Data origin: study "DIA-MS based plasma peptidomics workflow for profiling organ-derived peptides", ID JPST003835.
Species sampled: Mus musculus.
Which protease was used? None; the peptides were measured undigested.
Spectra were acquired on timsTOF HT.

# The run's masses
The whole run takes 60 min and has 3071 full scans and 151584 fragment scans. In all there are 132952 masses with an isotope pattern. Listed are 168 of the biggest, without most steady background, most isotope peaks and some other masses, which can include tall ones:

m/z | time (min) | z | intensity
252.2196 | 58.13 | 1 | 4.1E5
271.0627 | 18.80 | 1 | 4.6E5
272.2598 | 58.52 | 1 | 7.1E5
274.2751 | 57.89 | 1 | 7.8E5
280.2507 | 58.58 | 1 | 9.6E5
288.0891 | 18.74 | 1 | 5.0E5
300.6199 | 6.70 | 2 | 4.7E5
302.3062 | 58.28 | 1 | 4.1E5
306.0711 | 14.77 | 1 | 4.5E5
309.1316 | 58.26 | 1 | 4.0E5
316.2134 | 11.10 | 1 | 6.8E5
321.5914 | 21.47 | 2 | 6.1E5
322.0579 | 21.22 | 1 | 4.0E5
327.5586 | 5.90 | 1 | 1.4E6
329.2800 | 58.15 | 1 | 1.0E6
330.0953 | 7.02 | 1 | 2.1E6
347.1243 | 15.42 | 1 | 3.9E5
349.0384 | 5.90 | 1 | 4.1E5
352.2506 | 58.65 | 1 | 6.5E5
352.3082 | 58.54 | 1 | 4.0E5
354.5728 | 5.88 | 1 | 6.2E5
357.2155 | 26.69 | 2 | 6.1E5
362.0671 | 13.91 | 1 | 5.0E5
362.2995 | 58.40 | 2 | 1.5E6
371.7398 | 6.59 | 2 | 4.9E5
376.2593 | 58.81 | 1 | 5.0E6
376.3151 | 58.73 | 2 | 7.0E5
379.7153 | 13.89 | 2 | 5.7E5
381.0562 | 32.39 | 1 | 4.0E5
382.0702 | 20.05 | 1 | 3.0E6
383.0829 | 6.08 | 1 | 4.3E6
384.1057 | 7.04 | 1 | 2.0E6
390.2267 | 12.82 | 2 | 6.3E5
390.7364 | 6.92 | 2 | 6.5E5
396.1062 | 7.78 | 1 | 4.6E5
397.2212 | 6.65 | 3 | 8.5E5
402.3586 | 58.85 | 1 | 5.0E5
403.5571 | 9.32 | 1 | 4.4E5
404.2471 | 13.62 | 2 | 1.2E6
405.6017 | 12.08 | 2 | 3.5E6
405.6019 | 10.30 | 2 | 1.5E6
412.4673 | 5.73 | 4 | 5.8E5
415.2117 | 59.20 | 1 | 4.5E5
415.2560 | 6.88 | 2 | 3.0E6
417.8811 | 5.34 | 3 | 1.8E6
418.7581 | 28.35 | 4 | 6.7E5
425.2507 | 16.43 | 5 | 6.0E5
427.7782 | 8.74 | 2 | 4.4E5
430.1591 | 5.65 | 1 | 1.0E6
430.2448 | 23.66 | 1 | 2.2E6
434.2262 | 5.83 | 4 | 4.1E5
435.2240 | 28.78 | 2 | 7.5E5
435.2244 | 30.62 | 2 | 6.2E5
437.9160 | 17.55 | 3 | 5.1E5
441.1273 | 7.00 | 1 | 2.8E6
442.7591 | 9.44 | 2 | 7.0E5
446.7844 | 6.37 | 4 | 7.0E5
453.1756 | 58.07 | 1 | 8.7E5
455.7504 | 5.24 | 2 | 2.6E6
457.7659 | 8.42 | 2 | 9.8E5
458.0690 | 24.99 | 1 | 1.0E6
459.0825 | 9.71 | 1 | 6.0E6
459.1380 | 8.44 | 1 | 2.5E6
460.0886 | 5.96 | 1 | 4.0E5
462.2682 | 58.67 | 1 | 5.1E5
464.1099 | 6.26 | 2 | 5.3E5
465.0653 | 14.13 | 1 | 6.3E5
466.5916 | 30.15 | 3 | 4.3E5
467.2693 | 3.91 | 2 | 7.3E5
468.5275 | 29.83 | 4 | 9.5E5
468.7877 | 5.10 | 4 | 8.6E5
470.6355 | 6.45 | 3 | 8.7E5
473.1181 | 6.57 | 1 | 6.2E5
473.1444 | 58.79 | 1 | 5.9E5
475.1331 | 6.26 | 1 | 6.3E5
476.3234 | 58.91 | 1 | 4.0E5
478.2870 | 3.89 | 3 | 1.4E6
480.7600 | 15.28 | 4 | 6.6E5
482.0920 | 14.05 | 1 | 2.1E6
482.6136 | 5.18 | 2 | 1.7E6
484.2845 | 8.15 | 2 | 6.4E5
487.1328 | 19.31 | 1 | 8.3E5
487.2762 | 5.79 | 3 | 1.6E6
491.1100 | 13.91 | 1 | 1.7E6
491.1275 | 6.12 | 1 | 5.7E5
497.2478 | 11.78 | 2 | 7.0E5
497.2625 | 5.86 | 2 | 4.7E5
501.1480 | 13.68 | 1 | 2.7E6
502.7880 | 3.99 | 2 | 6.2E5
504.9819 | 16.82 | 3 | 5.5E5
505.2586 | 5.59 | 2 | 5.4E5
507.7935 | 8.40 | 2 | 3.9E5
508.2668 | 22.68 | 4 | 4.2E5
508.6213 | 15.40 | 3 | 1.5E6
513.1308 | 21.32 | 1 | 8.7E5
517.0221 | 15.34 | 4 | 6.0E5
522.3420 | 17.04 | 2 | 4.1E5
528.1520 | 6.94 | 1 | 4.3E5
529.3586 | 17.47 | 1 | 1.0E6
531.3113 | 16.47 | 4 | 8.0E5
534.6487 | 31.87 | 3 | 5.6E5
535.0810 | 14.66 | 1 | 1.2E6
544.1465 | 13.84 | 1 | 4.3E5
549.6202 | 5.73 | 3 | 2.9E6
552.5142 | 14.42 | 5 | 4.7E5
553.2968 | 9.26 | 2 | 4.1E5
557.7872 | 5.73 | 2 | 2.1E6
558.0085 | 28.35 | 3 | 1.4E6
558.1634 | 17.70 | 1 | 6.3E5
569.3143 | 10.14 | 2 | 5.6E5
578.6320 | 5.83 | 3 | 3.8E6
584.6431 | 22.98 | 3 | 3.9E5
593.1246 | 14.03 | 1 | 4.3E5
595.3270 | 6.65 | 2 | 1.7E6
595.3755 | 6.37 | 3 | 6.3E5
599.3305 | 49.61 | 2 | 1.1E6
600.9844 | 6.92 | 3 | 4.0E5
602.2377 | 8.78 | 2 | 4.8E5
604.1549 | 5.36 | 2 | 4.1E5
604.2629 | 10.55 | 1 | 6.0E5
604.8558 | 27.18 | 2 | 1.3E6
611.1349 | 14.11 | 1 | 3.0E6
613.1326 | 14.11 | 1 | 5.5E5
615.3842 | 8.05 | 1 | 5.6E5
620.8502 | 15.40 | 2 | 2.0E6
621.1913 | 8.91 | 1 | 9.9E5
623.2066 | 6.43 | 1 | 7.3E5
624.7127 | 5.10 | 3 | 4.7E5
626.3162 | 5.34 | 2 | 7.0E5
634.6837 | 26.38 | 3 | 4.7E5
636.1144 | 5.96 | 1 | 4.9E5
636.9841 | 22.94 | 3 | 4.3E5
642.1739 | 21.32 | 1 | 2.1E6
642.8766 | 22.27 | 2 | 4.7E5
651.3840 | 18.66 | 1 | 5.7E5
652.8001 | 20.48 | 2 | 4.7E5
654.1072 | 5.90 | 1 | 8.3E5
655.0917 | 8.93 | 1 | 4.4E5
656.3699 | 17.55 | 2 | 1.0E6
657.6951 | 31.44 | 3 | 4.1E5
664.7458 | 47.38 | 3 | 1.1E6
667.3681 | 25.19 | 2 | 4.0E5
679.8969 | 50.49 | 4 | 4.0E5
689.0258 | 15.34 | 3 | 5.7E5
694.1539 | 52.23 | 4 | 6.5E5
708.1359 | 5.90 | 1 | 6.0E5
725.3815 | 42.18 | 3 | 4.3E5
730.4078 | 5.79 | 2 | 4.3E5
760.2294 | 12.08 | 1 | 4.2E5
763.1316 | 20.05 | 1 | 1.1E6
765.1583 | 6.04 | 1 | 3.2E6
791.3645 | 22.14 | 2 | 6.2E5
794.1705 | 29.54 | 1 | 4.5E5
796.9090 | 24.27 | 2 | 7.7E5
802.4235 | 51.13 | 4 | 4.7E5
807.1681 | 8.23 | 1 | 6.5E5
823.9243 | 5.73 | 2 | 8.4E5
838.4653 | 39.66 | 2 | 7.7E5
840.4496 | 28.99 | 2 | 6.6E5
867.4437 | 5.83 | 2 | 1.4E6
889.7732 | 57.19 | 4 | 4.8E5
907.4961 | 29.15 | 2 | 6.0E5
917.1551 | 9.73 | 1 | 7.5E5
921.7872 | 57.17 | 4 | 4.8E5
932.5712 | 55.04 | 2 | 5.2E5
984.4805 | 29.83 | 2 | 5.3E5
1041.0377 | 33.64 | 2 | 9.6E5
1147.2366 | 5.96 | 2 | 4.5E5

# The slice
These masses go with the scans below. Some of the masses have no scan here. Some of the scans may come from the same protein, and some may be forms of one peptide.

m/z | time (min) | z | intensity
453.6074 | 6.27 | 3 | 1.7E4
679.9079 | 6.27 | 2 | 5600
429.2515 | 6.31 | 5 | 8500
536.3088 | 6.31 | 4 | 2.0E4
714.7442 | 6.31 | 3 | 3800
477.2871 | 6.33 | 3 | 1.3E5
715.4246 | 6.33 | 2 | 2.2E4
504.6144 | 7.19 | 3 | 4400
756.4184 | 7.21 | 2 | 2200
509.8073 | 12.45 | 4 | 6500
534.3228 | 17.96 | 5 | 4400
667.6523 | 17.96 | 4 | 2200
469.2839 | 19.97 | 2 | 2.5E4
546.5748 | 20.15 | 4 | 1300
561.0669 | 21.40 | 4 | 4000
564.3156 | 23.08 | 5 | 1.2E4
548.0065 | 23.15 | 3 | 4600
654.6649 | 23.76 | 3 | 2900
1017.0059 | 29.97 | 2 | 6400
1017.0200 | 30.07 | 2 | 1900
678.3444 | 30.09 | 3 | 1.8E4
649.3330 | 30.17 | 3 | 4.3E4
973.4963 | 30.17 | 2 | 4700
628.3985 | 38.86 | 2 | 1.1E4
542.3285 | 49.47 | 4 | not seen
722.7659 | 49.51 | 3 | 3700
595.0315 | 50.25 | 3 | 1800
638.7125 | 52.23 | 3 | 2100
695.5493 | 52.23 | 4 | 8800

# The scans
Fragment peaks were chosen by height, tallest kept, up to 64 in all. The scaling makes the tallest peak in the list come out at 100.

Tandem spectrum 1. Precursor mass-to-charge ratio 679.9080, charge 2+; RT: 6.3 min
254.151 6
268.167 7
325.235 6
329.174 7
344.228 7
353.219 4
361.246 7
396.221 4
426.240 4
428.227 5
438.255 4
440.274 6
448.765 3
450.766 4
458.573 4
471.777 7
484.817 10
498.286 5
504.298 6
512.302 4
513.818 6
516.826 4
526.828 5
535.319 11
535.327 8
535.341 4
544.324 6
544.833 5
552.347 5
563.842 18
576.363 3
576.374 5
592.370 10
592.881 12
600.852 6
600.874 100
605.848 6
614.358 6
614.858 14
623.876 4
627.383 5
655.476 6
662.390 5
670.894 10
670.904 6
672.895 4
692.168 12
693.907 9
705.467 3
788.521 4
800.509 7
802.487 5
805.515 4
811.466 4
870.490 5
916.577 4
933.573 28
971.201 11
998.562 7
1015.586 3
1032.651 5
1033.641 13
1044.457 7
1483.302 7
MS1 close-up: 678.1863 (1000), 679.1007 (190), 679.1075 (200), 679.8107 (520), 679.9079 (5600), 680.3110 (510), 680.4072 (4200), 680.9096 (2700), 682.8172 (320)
Fragment matches: y3 +KTL 361.246 | y5 +SK 576.374 | y7 +TK 805.515 | y8 +Q 933.573 | y9 +V 1032.651 | y9 2+ 516.826 | y10 2+ +A 552.347 | y11 2+ +P 600.874 | b5 426.240 | b10 998.562 | b11 2+ +K 563.842 | b12 2+ +T 614.358 | y6-NH3 2+ 344.228 | y11-NH3 2+ 592.370 | y12-H2O 2+ 627.383 | b12-NH3 2+ 605.848 | prec-H2O 2+ 670.894 | internal PAV 268.167
Peptide matches:
1. SAPAVQTKSKKTL 0.99

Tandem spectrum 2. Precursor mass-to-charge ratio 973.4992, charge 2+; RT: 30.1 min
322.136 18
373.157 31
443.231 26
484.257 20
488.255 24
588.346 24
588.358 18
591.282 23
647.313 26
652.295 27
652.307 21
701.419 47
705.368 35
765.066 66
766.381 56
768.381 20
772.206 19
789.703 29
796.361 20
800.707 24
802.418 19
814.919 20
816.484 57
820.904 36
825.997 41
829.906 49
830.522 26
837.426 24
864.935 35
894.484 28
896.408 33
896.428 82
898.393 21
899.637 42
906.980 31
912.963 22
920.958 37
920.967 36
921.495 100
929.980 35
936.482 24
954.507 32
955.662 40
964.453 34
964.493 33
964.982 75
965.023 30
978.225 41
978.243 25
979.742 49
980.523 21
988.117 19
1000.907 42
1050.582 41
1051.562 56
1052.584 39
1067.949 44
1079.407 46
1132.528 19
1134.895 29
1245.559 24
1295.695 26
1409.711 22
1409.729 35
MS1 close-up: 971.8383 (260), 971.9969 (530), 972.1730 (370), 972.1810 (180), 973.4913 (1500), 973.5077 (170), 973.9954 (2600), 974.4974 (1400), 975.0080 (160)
Fragment matches: y6 588.346 | y7 +L 701.419 | y10 +PHD 1050.582 | y13 +DLM 1409.729 | y13 2+ 705.368 | b6 652.295 | b8 +LM 896.428 | b11 +PHD 1245.559 | b17 2+ 920.967 | y9-NH3 936.482 | prec-H2O 2+ 964.493 | prec-NH3 2+ 964.982 | internal KDLM 488.255
Peptide matches:
1. GTSYKDLMPHDLARAALS 0.90

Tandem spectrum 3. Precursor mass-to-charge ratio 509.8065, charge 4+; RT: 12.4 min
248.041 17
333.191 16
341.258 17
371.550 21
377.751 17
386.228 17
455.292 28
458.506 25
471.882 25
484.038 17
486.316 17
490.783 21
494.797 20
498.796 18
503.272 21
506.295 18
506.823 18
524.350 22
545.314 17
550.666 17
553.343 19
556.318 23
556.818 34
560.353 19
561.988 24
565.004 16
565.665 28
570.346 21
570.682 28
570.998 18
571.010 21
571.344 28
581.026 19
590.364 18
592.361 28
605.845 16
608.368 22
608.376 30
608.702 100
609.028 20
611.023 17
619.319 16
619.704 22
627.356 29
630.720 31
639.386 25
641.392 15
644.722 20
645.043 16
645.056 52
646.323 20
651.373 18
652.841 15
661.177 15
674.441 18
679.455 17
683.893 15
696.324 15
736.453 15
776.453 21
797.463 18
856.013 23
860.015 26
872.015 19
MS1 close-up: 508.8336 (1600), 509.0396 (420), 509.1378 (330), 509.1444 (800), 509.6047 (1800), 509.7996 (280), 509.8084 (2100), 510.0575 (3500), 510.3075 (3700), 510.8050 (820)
Fragment matches: y9 2+ 556.318 | y11 2+ +AA 627.356 | y15 3+ 570.682 | y16 3+ +L 608.368 | y17 3+ +V 641.392 | b4 455.292 | b16 2+ 872.015
Peptide matches:
1. NVLKVTKAAGTKKQFQKF 0.90

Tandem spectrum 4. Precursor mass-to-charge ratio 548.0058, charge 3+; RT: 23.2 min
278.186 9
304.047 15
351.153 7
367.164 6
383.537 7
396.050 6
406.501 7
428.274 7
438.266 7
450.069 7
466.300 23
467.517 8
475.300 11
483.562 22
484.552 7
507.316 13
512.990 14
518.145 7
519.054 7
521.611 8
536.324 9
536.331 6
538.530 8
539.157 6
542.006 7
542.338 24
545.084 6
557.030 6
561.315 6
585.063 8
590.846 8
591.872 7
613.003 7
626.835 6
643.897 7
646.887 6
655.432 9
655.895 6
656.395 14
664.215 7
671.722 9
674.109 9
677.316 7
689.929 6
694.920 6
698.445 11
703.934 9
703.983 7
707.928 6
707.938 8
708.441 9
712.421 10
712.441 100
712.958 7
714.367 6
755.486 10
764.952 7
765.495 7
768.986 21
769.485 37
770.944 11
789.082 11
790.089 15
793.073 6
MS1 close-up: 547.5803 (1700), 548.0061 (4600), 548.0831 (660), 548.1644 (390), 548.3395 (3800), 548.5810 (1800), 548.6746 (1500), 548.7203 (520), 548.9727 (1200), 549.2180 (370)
Fragment matches: y12 2+ 643.897 | y13 2+ +K 707.938 | y14 2+ +N 764.952 | b5 2+ 278.186 | b7 +TL 769.485 | b12 2+ 655.895 | b13 2+ +L 712.441 | b14 2+ +L 768.986 | b12-H2O 2+ 646.887 | b13-NH3 2+ 703.934 | prec-H2O 3+ 542.006 | prec-NH3 3+ 542.338 | y13 2+ iso1 708.441
Peptide matches:
1. LNKAKTLGQRLSLLS 0.99

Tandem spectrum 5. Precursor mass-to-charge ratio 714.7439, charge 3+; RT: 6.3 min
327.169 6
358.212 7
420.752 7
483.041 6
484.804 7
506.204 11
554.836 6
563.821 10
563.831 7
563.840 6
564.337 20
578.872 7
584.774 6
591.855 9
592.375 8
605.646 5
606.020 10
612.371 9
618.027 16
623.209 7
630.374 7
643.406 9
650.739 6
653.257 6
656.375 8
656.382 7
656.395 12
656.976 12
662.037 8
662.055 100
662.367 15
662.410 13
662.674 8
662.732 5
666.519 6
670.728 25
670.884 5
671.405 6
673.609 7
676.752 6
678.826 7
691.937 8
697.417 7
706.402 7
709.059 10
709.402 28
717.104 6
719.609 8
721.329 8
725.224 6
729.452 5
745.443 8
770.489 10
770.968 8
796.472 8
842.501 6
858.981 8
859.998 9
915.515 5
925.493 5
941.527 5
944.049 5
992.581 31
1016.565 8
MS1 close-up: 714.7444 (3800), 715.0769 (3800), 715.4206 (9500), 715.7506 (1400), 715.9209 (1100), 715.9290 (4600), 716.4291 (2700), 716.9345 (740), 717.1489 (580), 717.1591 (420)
Against scan 1, this peptide measures about 783.41 Da heavier. Recurring here: scan 1's b11 2+. Moved by the same mass, divided by the ion's charge: scan 1's y10 2+ to 944.049 (y17 2+ here), y11 2+ to 992.581 (y18 2+ here).
Fragment matches: y8 915.515 | y9 +T 1016.565 | y15 2+ 858.981 | y17 2+ +AV 944.049 | y18 2+ +P 992.581 | y18 3+ 662.055 | b4 327.169 | b11 2+ 563.831 | b18 2+ 941.527 | y10-H2O 2+ 563.821 | b11-H2O 2+ 554.836 | b14-H2O 2+ 697.417 | prec-NH3 3+ 709.059
Peptide matches:
1. SAPAVQTKSKKTLAKPNMKN 0.90

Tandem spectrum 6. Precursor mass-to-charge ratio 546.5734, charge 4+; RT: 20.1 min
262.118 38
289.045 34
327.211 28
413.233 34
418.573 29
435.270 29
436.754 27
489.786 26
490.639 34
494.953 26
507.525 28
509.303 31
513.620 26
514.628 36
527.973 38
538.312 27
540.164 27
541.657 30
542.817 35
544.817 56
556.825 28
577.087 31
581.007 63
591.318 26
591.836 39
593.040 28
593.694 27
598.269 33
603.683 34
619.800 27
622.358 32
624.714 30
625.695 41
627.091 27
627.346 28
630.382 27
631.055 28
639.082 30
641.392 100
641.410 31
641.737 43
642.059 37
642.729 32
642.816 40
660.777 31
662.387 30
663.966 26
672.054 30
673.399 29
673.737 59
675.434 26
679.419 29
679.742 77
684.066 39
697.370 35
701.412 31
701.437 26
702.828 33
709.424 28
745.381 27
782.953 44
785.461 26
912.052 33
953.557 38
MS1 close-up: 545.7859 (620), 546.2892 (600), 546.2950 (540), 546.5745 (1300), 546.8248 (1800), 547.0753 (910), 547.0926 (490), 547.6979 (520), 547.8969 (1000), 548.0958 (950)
Fragment matches: y5 697.370 | y6 2+ +K 413.233 | y7 +K 953.557 | y10 2+ +AGT 591.836 | y11 2+ +A 627.346 | y11 3+ 418.573 | y13 3+ +TK 494.953 | y14 3+ +V 527.973 | y16 2+ +LK 912.052 | y17 3+ +V 641.392 | b2 +FN 262.118 | b6 701.437 | b18 3+ 673.399 | y14-NH3 2+ 782.953 | b7-NH3 785.461 | b11-NH3 2+ 556.825 | b18 3+ iso1 673.737
Peptide matches:
1. FNVLKVTKAAGTKKQFQKF 0.99

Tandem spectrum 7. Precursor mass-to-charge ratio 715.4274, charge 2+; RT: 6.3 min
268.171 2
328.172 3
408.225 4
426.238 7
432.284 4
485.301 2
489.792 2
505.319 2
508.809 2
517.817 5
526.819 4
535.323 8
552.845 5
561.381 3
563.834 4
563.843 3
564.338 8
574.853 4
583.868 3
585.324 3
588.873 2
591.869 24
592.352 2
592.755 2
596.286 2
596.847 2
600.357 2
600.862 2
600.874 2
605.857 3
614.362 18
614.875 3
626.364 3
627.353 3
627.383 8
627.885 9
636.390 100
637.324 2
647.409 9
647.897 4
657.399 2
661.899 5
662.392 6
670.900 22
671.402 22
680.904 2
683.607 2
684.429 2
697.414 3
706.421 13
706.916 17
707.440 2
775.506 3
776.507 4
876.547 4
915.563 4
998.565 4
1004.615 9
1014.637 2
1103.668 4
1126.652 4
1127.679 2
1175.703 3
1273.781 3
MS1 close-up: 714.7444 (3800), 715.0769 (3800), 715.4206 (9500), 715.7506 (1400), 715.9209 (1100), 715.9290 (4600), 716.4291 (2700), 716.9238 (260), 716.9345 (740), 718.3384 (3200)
Relative to scan 1, the neutral mass is about 71.04 Da heavier. Recurring here: that scan's b5, b10, b11 2+ and b12 2+. Moved by the same mass: that scan's y3 to 432.284 (y4 here), y5 to 647.409 (y6 here), y7 to 876.547 (y8 here), y8 to 1004.615 (y9 here), y9 to 1103.668 (y10 here).
Fragment matches: y4 432.284 | y6 +SK 647.409 | y7 +K 775.506 | y8 +T 876.547 | y9 +Q 1004.615 | y10 +V 1103.668 | y12 2+ +PA 636.390 | b5 426.238 | b10 998.565 | b11 +K 1126.652 | b11 2+ 563.834 | b12 2+ +T 614.362 | b13 2+ +L 670.900 | y12-H2O 2+ 627.383 | y12-NH3 2+ 627.885 | b5-H2O 408.225 | b7-H2O 637.324 | b13-H2O 2+ 661.899 | b13-NH3 2+ 662.392 | prec-H2O 2+ 706.421 | prec-NH3 2+ 706.916 | b13 2+ iso1 671.402
Peptide matches:
1. SAPAVQTKSKKTLA 0.99

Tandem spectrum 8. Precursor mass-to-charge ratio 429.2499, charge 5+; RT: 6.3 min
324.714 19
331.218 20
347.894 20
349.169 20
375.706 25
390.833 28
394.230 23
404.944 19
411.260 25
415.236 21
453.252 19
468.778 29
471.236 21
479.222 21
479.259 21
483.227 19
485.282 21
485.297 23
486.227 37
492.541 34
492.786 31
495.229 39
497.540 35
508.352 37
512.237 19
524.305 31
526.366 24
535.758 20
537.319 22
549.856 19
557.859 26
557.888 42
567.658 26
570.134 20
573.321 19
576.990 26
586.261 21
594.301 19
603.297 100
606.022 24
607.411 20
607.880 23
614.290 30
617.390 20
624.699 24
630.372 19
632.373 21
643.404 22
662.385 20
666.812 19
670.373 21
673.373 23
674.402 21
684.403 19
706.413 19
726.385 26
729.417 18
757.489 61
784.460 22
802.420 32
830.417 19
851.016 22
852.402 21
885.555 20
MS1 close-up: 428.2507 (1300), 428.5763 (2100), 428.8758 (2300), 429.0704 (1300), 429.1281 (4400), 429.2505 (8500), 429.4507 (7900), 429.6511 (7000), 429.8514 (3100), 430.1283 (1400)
Fragment matches: y5 603.297 | y7 +AK 802.420 | y16 3+ 606.022 | b14 2+ 706.413 | y5-NH3 586.261 | b13-NH3 2+ 662.385
Peptide matches:
1. SAPAVQTKSKKTLAKPNMKN 0.60

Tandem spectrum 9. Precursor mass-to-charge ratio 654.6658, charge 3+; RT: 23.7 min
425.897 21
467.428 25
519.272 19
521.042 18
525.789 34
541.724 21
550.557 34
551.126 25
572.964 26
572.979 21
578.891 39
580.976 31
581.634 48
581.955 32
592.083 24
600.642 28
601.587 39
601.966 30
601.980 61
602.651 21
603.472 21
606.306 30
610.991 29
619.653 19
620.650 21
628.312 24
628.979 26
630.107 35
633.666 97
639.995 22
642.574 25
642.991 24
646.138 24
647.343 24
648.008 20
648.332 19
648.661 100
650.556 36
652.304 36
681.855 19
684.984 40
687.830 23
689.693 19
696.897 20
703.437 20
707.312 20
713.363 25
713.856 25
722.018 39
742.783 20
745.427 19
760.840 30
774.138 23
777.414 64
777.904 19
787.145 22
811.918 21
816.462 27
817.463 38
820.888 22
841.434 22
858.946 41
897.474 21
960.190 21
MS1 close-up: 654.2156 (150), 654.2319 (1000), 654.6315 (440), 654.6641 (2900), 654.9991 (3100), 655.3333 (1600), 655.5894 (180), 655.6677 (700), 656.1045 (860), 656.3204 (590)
Fragment matches: y8 816.462 | y10 2+ +PH 525.789 | y13 2+ +DLM[Oxidation] 713.363 | y14 2+ +K 777.414 | y15 2+ +Y 858.946 | y15 3+ 572.964 | y16 3+ +S 601.980 | b6 652.304 | b12 2+ 687.830 | y12-NH3 2+ 647.343 | prec-H2O 3+ 648.661
Peptide matches:
1. GTSYKDLM[Oxidation]PHDLARAALS 0.90

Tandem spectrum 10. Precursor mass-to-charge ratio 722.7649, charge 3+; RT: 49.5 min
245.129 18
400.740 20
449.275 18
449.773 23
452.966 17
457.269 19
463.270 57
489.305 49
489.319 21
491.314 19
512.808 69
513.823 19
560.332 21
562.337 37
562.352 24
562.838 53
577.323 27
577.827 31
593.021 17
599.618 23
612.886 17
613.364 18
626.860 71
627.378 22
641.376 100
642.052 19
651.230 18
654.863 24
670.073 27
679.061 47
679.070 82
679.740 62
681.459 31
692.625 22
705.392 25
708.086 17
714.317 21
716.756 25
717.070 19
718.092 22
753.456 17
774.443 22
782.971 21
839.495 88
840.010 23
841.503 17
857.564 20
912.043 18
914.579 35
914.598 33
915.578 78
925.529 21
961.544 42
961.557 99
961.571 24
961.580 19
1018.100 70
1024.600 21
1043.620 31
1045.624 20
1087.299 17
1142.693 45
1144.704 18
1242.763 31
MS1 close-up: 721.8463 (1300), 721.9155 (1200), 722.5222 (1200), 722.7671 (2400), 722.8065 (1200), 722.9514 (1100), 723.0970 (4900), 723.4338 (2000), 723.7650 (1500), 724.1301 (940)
Fragment matches: y4 489.305 | y7 +VRI 857.564 | y8 +G 914.579 | y9 +E 1043.620 | y10 +V 1142.693 | b8 925.529 | b8 2+ 463.270 | b9 +V 1024.600 | b9 2+ 512.808 | b10 2+ +V 562.337 | b11 2+ +E 626.860 | b15 2+ 839.495 | b17 2+ +PF 961.557 | b18 2+ +L 1018.100 | y10-H2O 2+ 562.838 | y15-NH3 2+ 840.010 | b14-NH3 2+ 774.443 | prec-H2O 3+ 716.756 | internal PF 245.129
Peptide matches:
1. KPNMKNIVVVEGVRIPFLL 0.90

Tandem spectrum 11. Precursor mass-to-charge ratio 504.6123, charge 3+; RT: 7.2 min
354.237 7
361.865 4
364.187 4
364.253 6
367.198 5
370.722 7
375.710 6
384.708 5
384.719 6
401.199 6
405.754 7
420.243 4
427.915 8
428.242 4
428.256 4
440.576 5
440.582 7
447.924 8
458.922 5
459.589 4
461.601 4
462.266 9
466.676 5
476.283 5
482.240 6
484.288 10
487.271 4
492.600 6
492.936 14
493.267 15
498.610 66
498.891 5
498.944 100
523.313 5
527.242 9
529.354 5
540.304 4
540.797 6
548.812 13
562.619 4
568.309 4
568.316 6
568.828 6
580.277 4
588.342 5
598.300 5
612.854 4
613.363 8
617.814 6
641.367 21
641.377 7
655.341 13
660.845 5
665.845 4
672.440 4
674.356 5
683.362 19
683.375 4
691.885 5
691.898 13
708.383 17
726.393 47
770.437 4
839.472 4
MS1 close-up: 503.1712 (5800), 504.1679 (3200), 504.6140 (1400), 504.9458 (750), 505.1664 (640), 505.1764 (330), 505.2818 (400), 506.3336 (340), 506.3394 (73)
Fragment matches: y5 726.393 | y6 +L 839.472 | y6 2+ 420.243 | y7 2+ +K 484.288 | y8 2+ +E 548.812 | y9 2+ +K 612.854 | y10 2+ +G 641.367 | y10 3+ 427.915 | y11 2+ +T 691.898 | b11 2+ 683.362 | y8-NH3 2+ 540.304 | y11-NH3 2+ 683.375 | b5-H2O 527.242 | b6-H2O 655.341 | b7-H2O 2+ 384.719 | b11-H2O 2+ 674.356 | prec-H2O 3+ 498.610 | prec-NH3 3+ 498.944
Peptide matches:
1. ETGKEKLPRYYK 0.99

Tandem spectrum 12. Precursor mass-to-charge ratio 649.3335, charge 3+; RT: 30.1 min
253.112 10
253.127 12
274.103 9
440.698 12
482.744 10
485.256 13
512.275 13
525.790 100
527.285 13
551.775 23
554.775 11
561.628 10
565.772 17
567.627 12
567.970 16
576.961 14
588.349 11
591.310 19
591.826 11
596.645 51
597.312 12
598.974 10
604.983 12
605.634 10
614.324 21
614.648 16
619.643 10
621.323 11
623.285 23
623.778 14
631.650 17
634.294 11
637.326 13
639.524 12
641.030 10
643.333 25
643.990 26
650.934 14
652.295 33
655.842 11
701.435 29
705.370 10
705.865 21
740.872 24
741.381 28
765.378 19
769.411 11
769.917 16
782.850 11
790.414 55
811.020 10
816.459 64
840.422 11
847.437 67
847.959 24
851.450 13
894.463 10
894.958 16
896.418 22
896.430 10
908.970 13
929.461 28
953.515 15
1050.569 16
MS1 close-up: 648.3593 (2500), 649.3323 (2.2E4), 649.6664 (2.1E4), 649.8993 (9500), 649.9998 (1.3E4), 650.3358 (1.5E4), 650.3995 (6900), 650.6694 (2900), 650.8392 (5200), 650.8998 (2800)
The same neutral mass as scan 2, at another charge and at about the same time. Recurring here: that scan's b6, b8, y6, y7, y10 and y13 2+.
Fragment matches: y6 588.349 | y7 +L 701.435 | y8 +D 816.459 | y9 +H 953.515 | y10 +P 1050.569 | y10 2+ 525.790 | y11 2+ +M 591.310 | y13 2+ +DL 705.370 | y14 2+ +K 769.411 | y16 2+ +SY 894.463 | y16 3+ 596.645 | b6 652.295 | b7 +L 765.378 | b8 +M 896.418 | b10 2+ +PH 565.772 | b11 2+ +D 623.285 | b6-H2O 634.294 | prec-H2O 3+ 643.333 | y14 2+ iso1 769.917 | y16 2+ iso1 894.958
Peptide matches:
1. GTSYKDLMPHDLARAALS 0.99

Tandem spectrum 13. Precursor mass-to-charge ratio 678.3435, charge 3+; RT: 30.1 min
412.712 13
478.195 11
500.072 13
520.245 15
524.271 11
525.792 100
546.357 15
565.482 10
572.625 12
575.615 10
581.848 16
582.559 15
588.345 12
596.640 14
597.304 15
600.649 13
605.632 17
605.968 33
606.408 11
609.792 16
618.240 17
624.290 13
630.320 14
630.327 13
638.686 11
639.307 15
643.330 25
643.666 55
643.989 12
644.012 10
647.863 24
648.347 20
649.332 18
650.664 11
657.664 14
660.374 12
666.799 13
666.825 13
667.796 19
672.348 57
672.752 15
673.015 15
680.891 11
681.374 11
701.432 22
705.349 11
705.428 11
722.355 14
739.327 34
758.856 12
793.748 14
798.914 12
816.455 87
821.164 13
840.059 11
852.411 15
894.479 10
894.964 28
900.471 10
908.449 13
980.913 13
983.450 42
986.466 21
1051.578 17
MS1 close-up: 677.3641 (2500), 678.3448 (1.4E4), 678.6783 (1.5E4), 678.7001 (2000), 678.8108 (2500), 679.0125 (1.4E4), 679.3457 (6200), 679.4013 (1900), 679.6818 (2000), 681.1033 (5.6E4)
Compared with scan 2, this peptide measures about 87.02 Da heavier. Shared peaks include scan 2's y6 and y7. Moved by the same mass: that scan's b6 to 739.327 (b7 here), b8 to 983.450 (b9 here).
Fragment matches: y6 588.345 | y7 +L 701.432 | y8 +D 816.455 | y10 2+ +PH 525.792 | y12 2+ +LM 647.863 | y16 3+ 596.640 | y17 3+ +T 630.327 | y18 3+ +G 649.332 | b6 624.290 | b7 +D 739.327 | b8 +L 852.411 | b9 +M 983.450 | b12 2+ +PHD 666.799 | b14 2+ +LA 758.856 | b5-H2O 478.195 | prec-H2O 3+ 672.348
Peptide matches:
1. SGTSYKDLMPHDLARAALS 0.90

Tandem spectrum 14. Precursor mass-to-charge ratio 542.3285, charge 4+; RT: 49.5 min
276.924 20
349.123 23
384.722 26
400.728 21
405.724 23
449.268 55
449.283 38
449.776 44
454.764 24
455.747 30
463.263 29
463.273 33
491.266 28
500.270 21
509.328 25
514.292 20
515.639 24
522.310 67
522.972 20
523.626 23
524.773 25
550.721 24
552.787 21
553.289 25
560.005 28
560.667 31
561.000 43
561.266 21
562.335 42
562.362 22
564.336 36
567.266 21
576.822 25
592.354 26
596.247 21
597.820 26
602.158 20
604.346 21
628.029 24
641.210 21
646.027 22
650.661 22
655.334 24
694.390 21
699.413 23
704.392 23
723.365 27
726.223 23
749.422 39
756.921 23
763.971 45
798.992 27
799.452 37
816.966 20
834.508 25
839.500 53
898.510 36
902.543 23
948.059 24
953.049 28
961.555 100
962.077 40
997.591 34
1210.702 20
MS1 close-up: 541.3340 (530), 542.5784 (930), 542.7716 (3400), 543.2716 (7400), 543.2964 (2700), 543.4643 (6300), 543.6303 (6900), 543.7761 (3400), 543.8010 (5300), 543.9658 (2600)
The same neutral mass as scan 10, in a different charge state and at about the same time. Shared peaks include scan 10's b8 2+, b10 2+, b15 2+ and b17 2+.
Fragment matches: y9 2+ 522.310 | b8 2+ 463.273 | b10 2+ +VV 562.335 | b15 2+ 839.500 | b15 3+ 560.005 | b16 3+ +P 592.354 | b17 2+ +F 961.555 | y8-NH3 2+ 449.283 | y17-H2O 2+ 962.077 | b8-NH3 2+ 454.764 | b17-NH3 2+ 953.049
Peptide matches:
1. KPNMKNIVVVEGVRIPFLL 0.85

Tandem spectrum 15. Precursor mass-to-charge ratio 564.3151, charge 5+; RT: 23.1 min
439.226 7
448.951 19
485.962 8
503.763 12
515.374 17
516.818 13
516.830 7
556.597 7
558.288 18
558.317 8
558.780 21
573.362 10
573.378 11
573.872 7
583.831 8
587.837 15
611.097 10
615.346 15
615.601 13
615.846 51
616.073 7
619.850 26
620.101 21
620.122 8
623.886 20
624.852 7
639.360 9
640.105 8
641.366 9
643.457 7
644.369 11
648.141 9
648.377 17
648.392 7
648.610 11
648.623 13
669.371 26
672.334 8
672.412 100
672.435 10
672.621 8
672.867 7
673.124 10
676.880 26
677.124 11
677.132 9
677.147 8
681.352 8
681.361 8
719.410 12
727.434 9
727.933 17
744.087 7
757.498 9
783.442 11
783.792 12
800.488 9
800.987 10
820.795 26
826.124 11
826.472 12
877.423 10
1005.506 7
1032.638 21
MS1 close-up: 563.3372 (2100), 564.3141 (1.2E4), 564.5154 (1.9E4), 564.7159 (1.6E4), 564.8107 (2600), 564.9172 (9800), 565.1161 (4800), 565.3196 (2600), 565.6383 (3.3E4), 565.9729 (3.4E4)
Fragment matches: y4 515.374 | y5 +K 643.457 | y6 +N 757.498 | y8 +FQ 1032.638 | y8 2+ 516.818 | y9 2+ +I 573.362 | y10 2+ +T 623.886 | y11 2+ +P 672.412 | y13 2+ +KQ 800.488 | y19 3+ 783.442 | y20 3+ +Q 826.124 | b14 3+ 558.288 | y12-H2O 2+ 727.434 | y12-NH3 2+ 727.933 | y13 2+ iso1 800.987
Peptide matches:
1. [Acetyl]-ADIQTERAYQKQPTIFQNKKRVL 0.90

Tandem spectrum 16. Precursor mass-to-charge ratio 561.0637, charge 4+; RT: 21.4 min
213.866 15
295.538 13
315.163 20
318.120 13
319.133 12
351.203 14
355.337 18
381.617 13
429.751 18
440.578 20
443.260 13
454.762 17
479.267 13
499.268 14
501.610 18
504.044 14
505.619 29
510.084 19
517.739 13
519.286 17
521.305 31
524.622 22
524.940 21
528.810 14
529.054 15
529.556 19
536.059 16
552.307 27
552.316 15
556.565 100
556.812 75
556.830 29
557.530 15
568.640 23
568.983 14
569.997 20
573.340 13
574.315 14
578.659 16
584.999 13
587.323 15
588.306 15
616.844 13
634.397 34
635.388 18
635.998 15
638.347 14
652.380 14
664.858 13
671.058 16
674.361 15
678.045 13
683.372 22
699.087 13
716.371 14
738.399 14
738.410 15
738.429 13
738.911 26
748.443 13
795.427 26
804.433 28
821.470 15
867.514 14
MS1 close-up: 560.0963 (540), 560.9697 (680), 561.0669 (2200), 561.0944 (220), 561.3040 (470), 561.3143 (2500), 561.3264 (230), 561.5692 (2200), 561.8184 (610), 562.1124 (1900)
Fragment matches: y3 +GFK 351.203 | y5 +GL 521.305 | y6 +I 634.397 | y7 +N 748.443 | y17 3+ 671.058 | y18 4+ +T 528.810 | b11 2+ 683.372 | b13 2+ +KN 804.433 | b14 3+ +I 574.315 | b11-H2O 2+ 674.361 | b12-H2O 2+ 738.399 | b13-H2O 2+ 795.427 | prec-H2O 4+ 556.565 | prec-NH3 4+ 556.812 | internal GKEK 443.260
Peptide matches:
1. ETGKEKLPRYYKNIGLGFK 0.90

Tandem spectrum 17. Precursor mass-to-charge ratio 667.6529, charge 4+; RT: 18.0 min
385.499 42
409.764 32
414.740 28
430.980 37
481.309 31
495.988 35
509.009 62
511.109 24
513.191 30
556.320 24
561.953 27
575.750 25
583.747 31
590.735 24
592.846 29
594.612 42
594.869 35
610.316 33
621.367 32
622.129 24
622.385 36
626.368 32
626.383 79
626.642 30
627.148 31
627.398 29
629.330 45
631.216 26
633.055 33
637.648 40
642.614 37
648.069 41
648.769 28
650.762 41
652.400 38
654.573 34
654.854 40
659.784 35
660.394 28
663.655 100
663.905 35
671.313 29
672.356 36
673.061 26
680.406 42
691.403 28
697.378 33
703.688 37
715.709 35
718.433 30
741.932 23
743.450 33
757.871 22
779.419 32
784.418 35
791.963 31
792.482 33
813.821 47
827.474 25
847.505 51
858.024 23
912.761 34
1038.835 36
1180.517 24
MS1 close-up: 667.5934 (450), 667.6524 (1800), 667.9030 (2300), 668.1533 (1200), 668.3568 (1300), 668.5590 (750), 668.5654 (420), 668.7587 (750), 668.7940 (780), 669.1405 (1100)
Fragment matches: y5 697.378 | y9 2+ 556.320 | y12 2+ +KAA 691.403 | y13 2+ +T 741.932 | b13 3+ 495.988 | b16 2+ +AGT 858.024 | b7-NH3 2+ 414.740
Peptide matches:
1. KTVRFNVLKVTKAAGTKKQFQKF 0.90

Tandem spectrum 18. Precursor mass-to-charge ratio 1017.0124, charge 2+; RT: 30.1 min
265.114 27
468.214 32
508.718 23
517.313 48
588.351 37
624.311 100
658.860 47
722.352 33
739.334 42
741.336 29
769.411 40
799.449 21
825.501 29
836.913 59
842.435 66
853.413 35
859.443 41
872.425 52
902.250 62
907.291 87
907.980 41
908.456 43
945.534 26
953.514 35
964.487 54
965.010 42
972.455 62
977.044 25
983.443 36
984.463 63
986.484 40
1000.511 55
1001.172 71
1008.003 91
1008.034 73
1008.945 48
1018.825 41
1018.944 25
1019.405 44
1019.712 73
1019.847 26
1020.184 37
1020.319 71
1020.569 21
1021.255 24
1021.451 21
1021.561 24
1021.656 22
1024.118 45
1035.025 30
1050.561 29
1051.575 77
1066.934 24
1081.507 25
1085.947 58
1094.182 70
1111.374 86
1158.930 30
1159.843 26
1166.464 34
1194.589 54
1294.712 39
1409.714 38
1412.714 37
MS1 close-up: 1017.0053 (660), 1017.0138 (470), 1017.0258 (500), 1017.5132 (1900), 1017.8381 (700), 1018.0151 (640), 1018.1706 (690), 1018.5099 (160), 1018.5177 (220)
The same neutral mass as scan 13, in a different charge state and at about the same time. The peaks in common include that scan's b7, b9 and y6.
Fragment matches: y5 517.313 | y6 +A 588.351 | y9 +HDL 953.514 | y10 +P 1050.561 | y12 +LM 1294.712 | y13 +D 1409.714 | y14 2+ +K 769.411 | b6 624.311 | b7 +D 739.334 | b9 +LM 983.443 | b15 2+ 836.913 | b16 2+ +A 872.425 | b18 2+ +AL 964.487 | y15-NH3 2+ 842.435 | prec-H2O 2+ 1008.003
Peptide matches:
1. SGTSYKDLMPHDLARAALS 0.99

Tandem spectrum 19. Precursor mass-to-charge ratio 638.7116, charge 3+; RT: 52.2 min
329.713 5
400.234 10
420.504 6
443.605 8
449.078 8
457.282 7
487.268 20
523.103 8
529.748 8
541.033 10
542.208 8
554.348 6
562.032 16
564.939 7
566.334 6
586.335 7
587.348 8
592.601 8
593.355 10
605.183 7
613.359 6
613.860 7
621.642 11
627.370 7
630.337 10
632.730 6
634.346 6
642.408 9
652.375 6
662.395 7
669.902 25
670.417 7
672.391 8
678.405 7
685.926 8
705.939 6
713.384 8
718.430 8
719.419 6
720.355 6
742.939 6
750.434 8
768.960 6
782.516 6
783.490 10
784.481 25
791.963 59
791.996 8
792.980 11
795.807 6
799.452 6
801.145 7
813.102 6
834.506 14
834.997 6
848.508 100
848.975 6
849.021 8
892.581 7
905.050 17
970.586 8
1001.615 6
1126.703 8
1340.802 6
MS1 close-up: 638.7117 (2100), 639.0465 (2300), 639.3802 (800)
Fragment matches: y9 1001.615 | b4 487.268 | b5 +V 586.335 | b7 +VV 784.481 | b11 2+ 613.359 | b12 2+ +I 669.902 | b13 2+ +P 718.430 | b14 2+ +F 791.963 | b15 2+ +L 848.508 | b16 2+ +L 905.050 | b11 2+ iso1 613.860
Peptide matches:
1. MKNIVVVEGVRIPFLLS 0.99

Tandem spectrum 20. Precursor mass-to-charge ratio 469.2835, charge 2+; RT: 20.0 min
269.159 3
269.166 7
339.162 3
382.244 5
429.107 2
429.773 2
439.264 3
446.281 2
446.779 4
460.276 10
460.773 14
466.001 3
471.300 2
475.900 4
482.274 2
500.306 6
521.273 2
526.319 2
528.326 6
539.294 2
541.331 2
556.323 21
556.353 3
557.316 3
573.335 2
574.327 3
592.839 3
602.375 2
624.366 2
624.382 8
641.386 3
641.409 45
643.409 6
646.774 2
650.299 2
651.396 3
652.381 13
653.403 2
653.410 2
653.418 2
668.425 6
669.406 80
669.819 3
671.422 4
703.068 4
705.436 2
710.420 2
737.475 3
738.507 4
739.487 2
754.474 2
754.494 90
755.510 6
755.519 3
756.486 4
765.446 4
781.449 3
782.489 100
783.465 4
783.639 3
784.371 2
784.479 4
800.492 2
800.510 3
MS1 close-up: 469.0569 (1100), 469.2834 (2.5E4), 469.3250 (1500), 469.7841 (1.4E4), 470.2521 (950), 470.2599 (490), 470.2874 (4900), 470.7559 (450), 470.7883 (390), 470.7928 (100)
Fragment matches: y2 +LH 269.159 | y3 +L 382.244 | y4 +G 439.264 | y7 +ALS 710.420 | y8 +A 781.449 | b6 556.323 | b7 +L 669.406 | b8 +L 782.489 | b5-NH3 482.274 | b6-NH3 539.294 | b7-H2O 651.396 | b7-NH3 652.381 | a6 528.326 | a7 641.409 | a8 754.494 | prec-H2O 2+ 460.276 | prec-NH3 2+ 460.773
Peptide matches:
1. RAALSGLLH 0.99

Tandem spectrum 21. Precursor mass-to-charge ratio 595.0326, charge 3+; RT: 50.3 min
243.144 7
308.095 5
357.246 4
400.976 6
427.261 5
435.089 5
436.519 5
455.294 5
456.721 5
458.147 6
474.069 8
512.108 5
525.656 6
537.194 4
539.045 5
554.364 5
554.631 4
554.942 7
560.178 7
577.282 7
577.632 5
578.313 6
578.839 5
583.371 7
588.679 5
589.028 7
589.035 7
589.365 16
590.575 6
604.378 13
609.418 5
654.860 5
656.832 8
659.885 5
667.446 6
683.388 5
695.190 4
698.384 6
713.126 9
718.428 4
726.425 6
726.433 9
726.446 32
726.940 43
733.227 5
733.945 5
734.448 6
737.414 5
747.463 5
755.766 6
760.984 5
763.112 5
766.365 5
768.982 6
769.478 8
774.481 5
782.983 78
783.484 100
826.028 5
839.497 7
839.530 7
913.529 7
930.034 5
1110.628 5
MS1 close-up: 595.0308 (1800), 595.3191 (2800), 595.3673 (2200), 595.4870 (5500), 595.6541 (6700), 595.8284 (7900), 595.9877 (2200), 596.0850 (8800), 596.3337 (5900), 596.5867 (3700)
Compared with scan 19, this peptide measures about 131.04 Da lighter. Moved by the same mass, divided by the ion's charge: scan 19's b5 to 455.294 (b4 here), b12 2+ to 604.378 (b11 2+ here), b14 2+ to 726.446 (b13 2+ here), b15 2+ to 782.983 (b14 2+ here), b16 2+ to 839.530 (b15 2+ here).
Fragment matches: b2 +KN 243.144 | b4 +IV 455.294 | b5 +V 554.364 | b8 +VEG 839.497 | b11 2+ +VRI 604.378 | b13 2+ +PF 726.446 | b14 2+ +L 782.983 | b15 2+ +L 839.530 | b14-NH3 2+ 774.481 | prec-H2O 3+ 589.028 | prec-NH3 3+ 589.365 | b14 2+ iso1 783.484
Peptide matches:
1. KNIVVVEGVRIPFLLS 0.99

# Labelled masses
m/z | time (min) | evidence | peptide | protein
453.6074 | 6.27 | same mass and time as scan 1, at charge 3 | SAPAVQTKSKKTL | Hadhb
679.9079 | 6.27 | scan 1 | SAPAVQTKSKKTL | Hadhb
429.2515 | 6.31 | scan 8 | SAPAVQTKSKKTLAKPNMKN (uncertain) | Hadhb, if the peptide is right
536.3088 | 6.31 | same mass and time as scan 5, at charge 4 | SAPAVQTKSKKTLAKPNMKN | Hadhb
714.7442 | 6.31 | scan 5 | SAPAVQTKSKKTLAKPNMKN | Hadhb
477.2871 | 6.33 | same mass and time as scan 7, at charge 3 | SAPAVQTKSKKTLA | Hadhb
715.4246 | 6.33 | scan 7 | SAPAVQTKSKKTLA | Hadhb
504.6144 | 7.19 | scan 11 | ETGKEKLPRYYK | Rps11
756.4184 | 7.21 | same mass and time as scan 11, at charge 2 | ETGKEKLPRYYK | Rps11
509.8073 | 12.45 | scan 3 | NVLKVTKAAGTKKQFQKF | Rps11
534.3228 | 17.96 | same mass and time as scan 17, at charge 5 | KTVRFNVLKVTKAAGTKKQFQKF | Rps11
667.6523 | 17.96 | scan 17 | KTVRFNVLKVTKAAGTKKQFQKF | Rps11
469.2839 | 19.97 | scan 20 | RAALSGLLH | Hadhb
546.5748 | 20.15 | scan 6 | FNVLKVTKAAGTKKQFQKF | Rps11
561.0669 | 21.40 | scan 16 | ETGKEKLPRYYKNIGLGFK | Rps11
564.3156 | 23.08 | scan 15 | [Acetyl]-ADIQTERAYQKQPTIFQNKKRVL | Rps11
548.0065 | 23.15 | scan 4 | LNKAKTLGQRLSLLS | Hadhb
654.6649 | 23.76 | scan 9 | GTSYKDLM[Oxidation]PHDLARAALS | Hadhb
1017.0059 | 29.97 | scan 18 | SGTSYKDLMPHDLARAALS | Hadhb
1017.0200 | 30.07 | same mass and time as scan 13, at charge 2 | SGTSYKDLMPHDLARAALS | Hadhb
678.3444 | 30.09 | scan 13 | SGTSYKDLMPHDLARAALS | Hadhb
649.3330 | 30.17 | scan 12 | GTSYKDLMPHDLARAALS | Hadhb
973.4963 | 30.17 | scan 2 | GTSYKDLMPHDLARAALS | Hadhb
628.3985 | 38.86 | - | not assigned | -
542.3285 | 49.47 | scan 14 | KPNMKNIVVVEGVRIPFLL | Hadhb
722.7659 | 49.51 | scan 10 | KPNMKNIVVVEGVRIPFLL | Hadhb
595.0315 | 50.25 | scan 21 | KNIVVVEGVRIPFLLS | Hadhb
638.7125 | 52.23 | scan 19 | MKNIVVVEGVRIPFLLS | Hadhb
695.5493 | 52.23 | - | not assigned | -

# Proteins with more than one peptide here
- Scans 1, 2, 4, 5, 7, 9, 10, 12, 13, 14, 18, 19, 20 and 21: 10 peptides of Trifunctional enzyme subunit beta, mitochondrial (Hadhb, Q99JY0). These scans cover residues 35-90 and 187-201 of its 475 residues. Scan 8 may belong here too.
- Scans 3, 6, 11, 15, 16 and 17: 6 peptides of Small ribosomal subunit protein uS17 (Rps11, P62281). These scans cover residues 2-24, 27-45 and 136-158 of its 158 residues.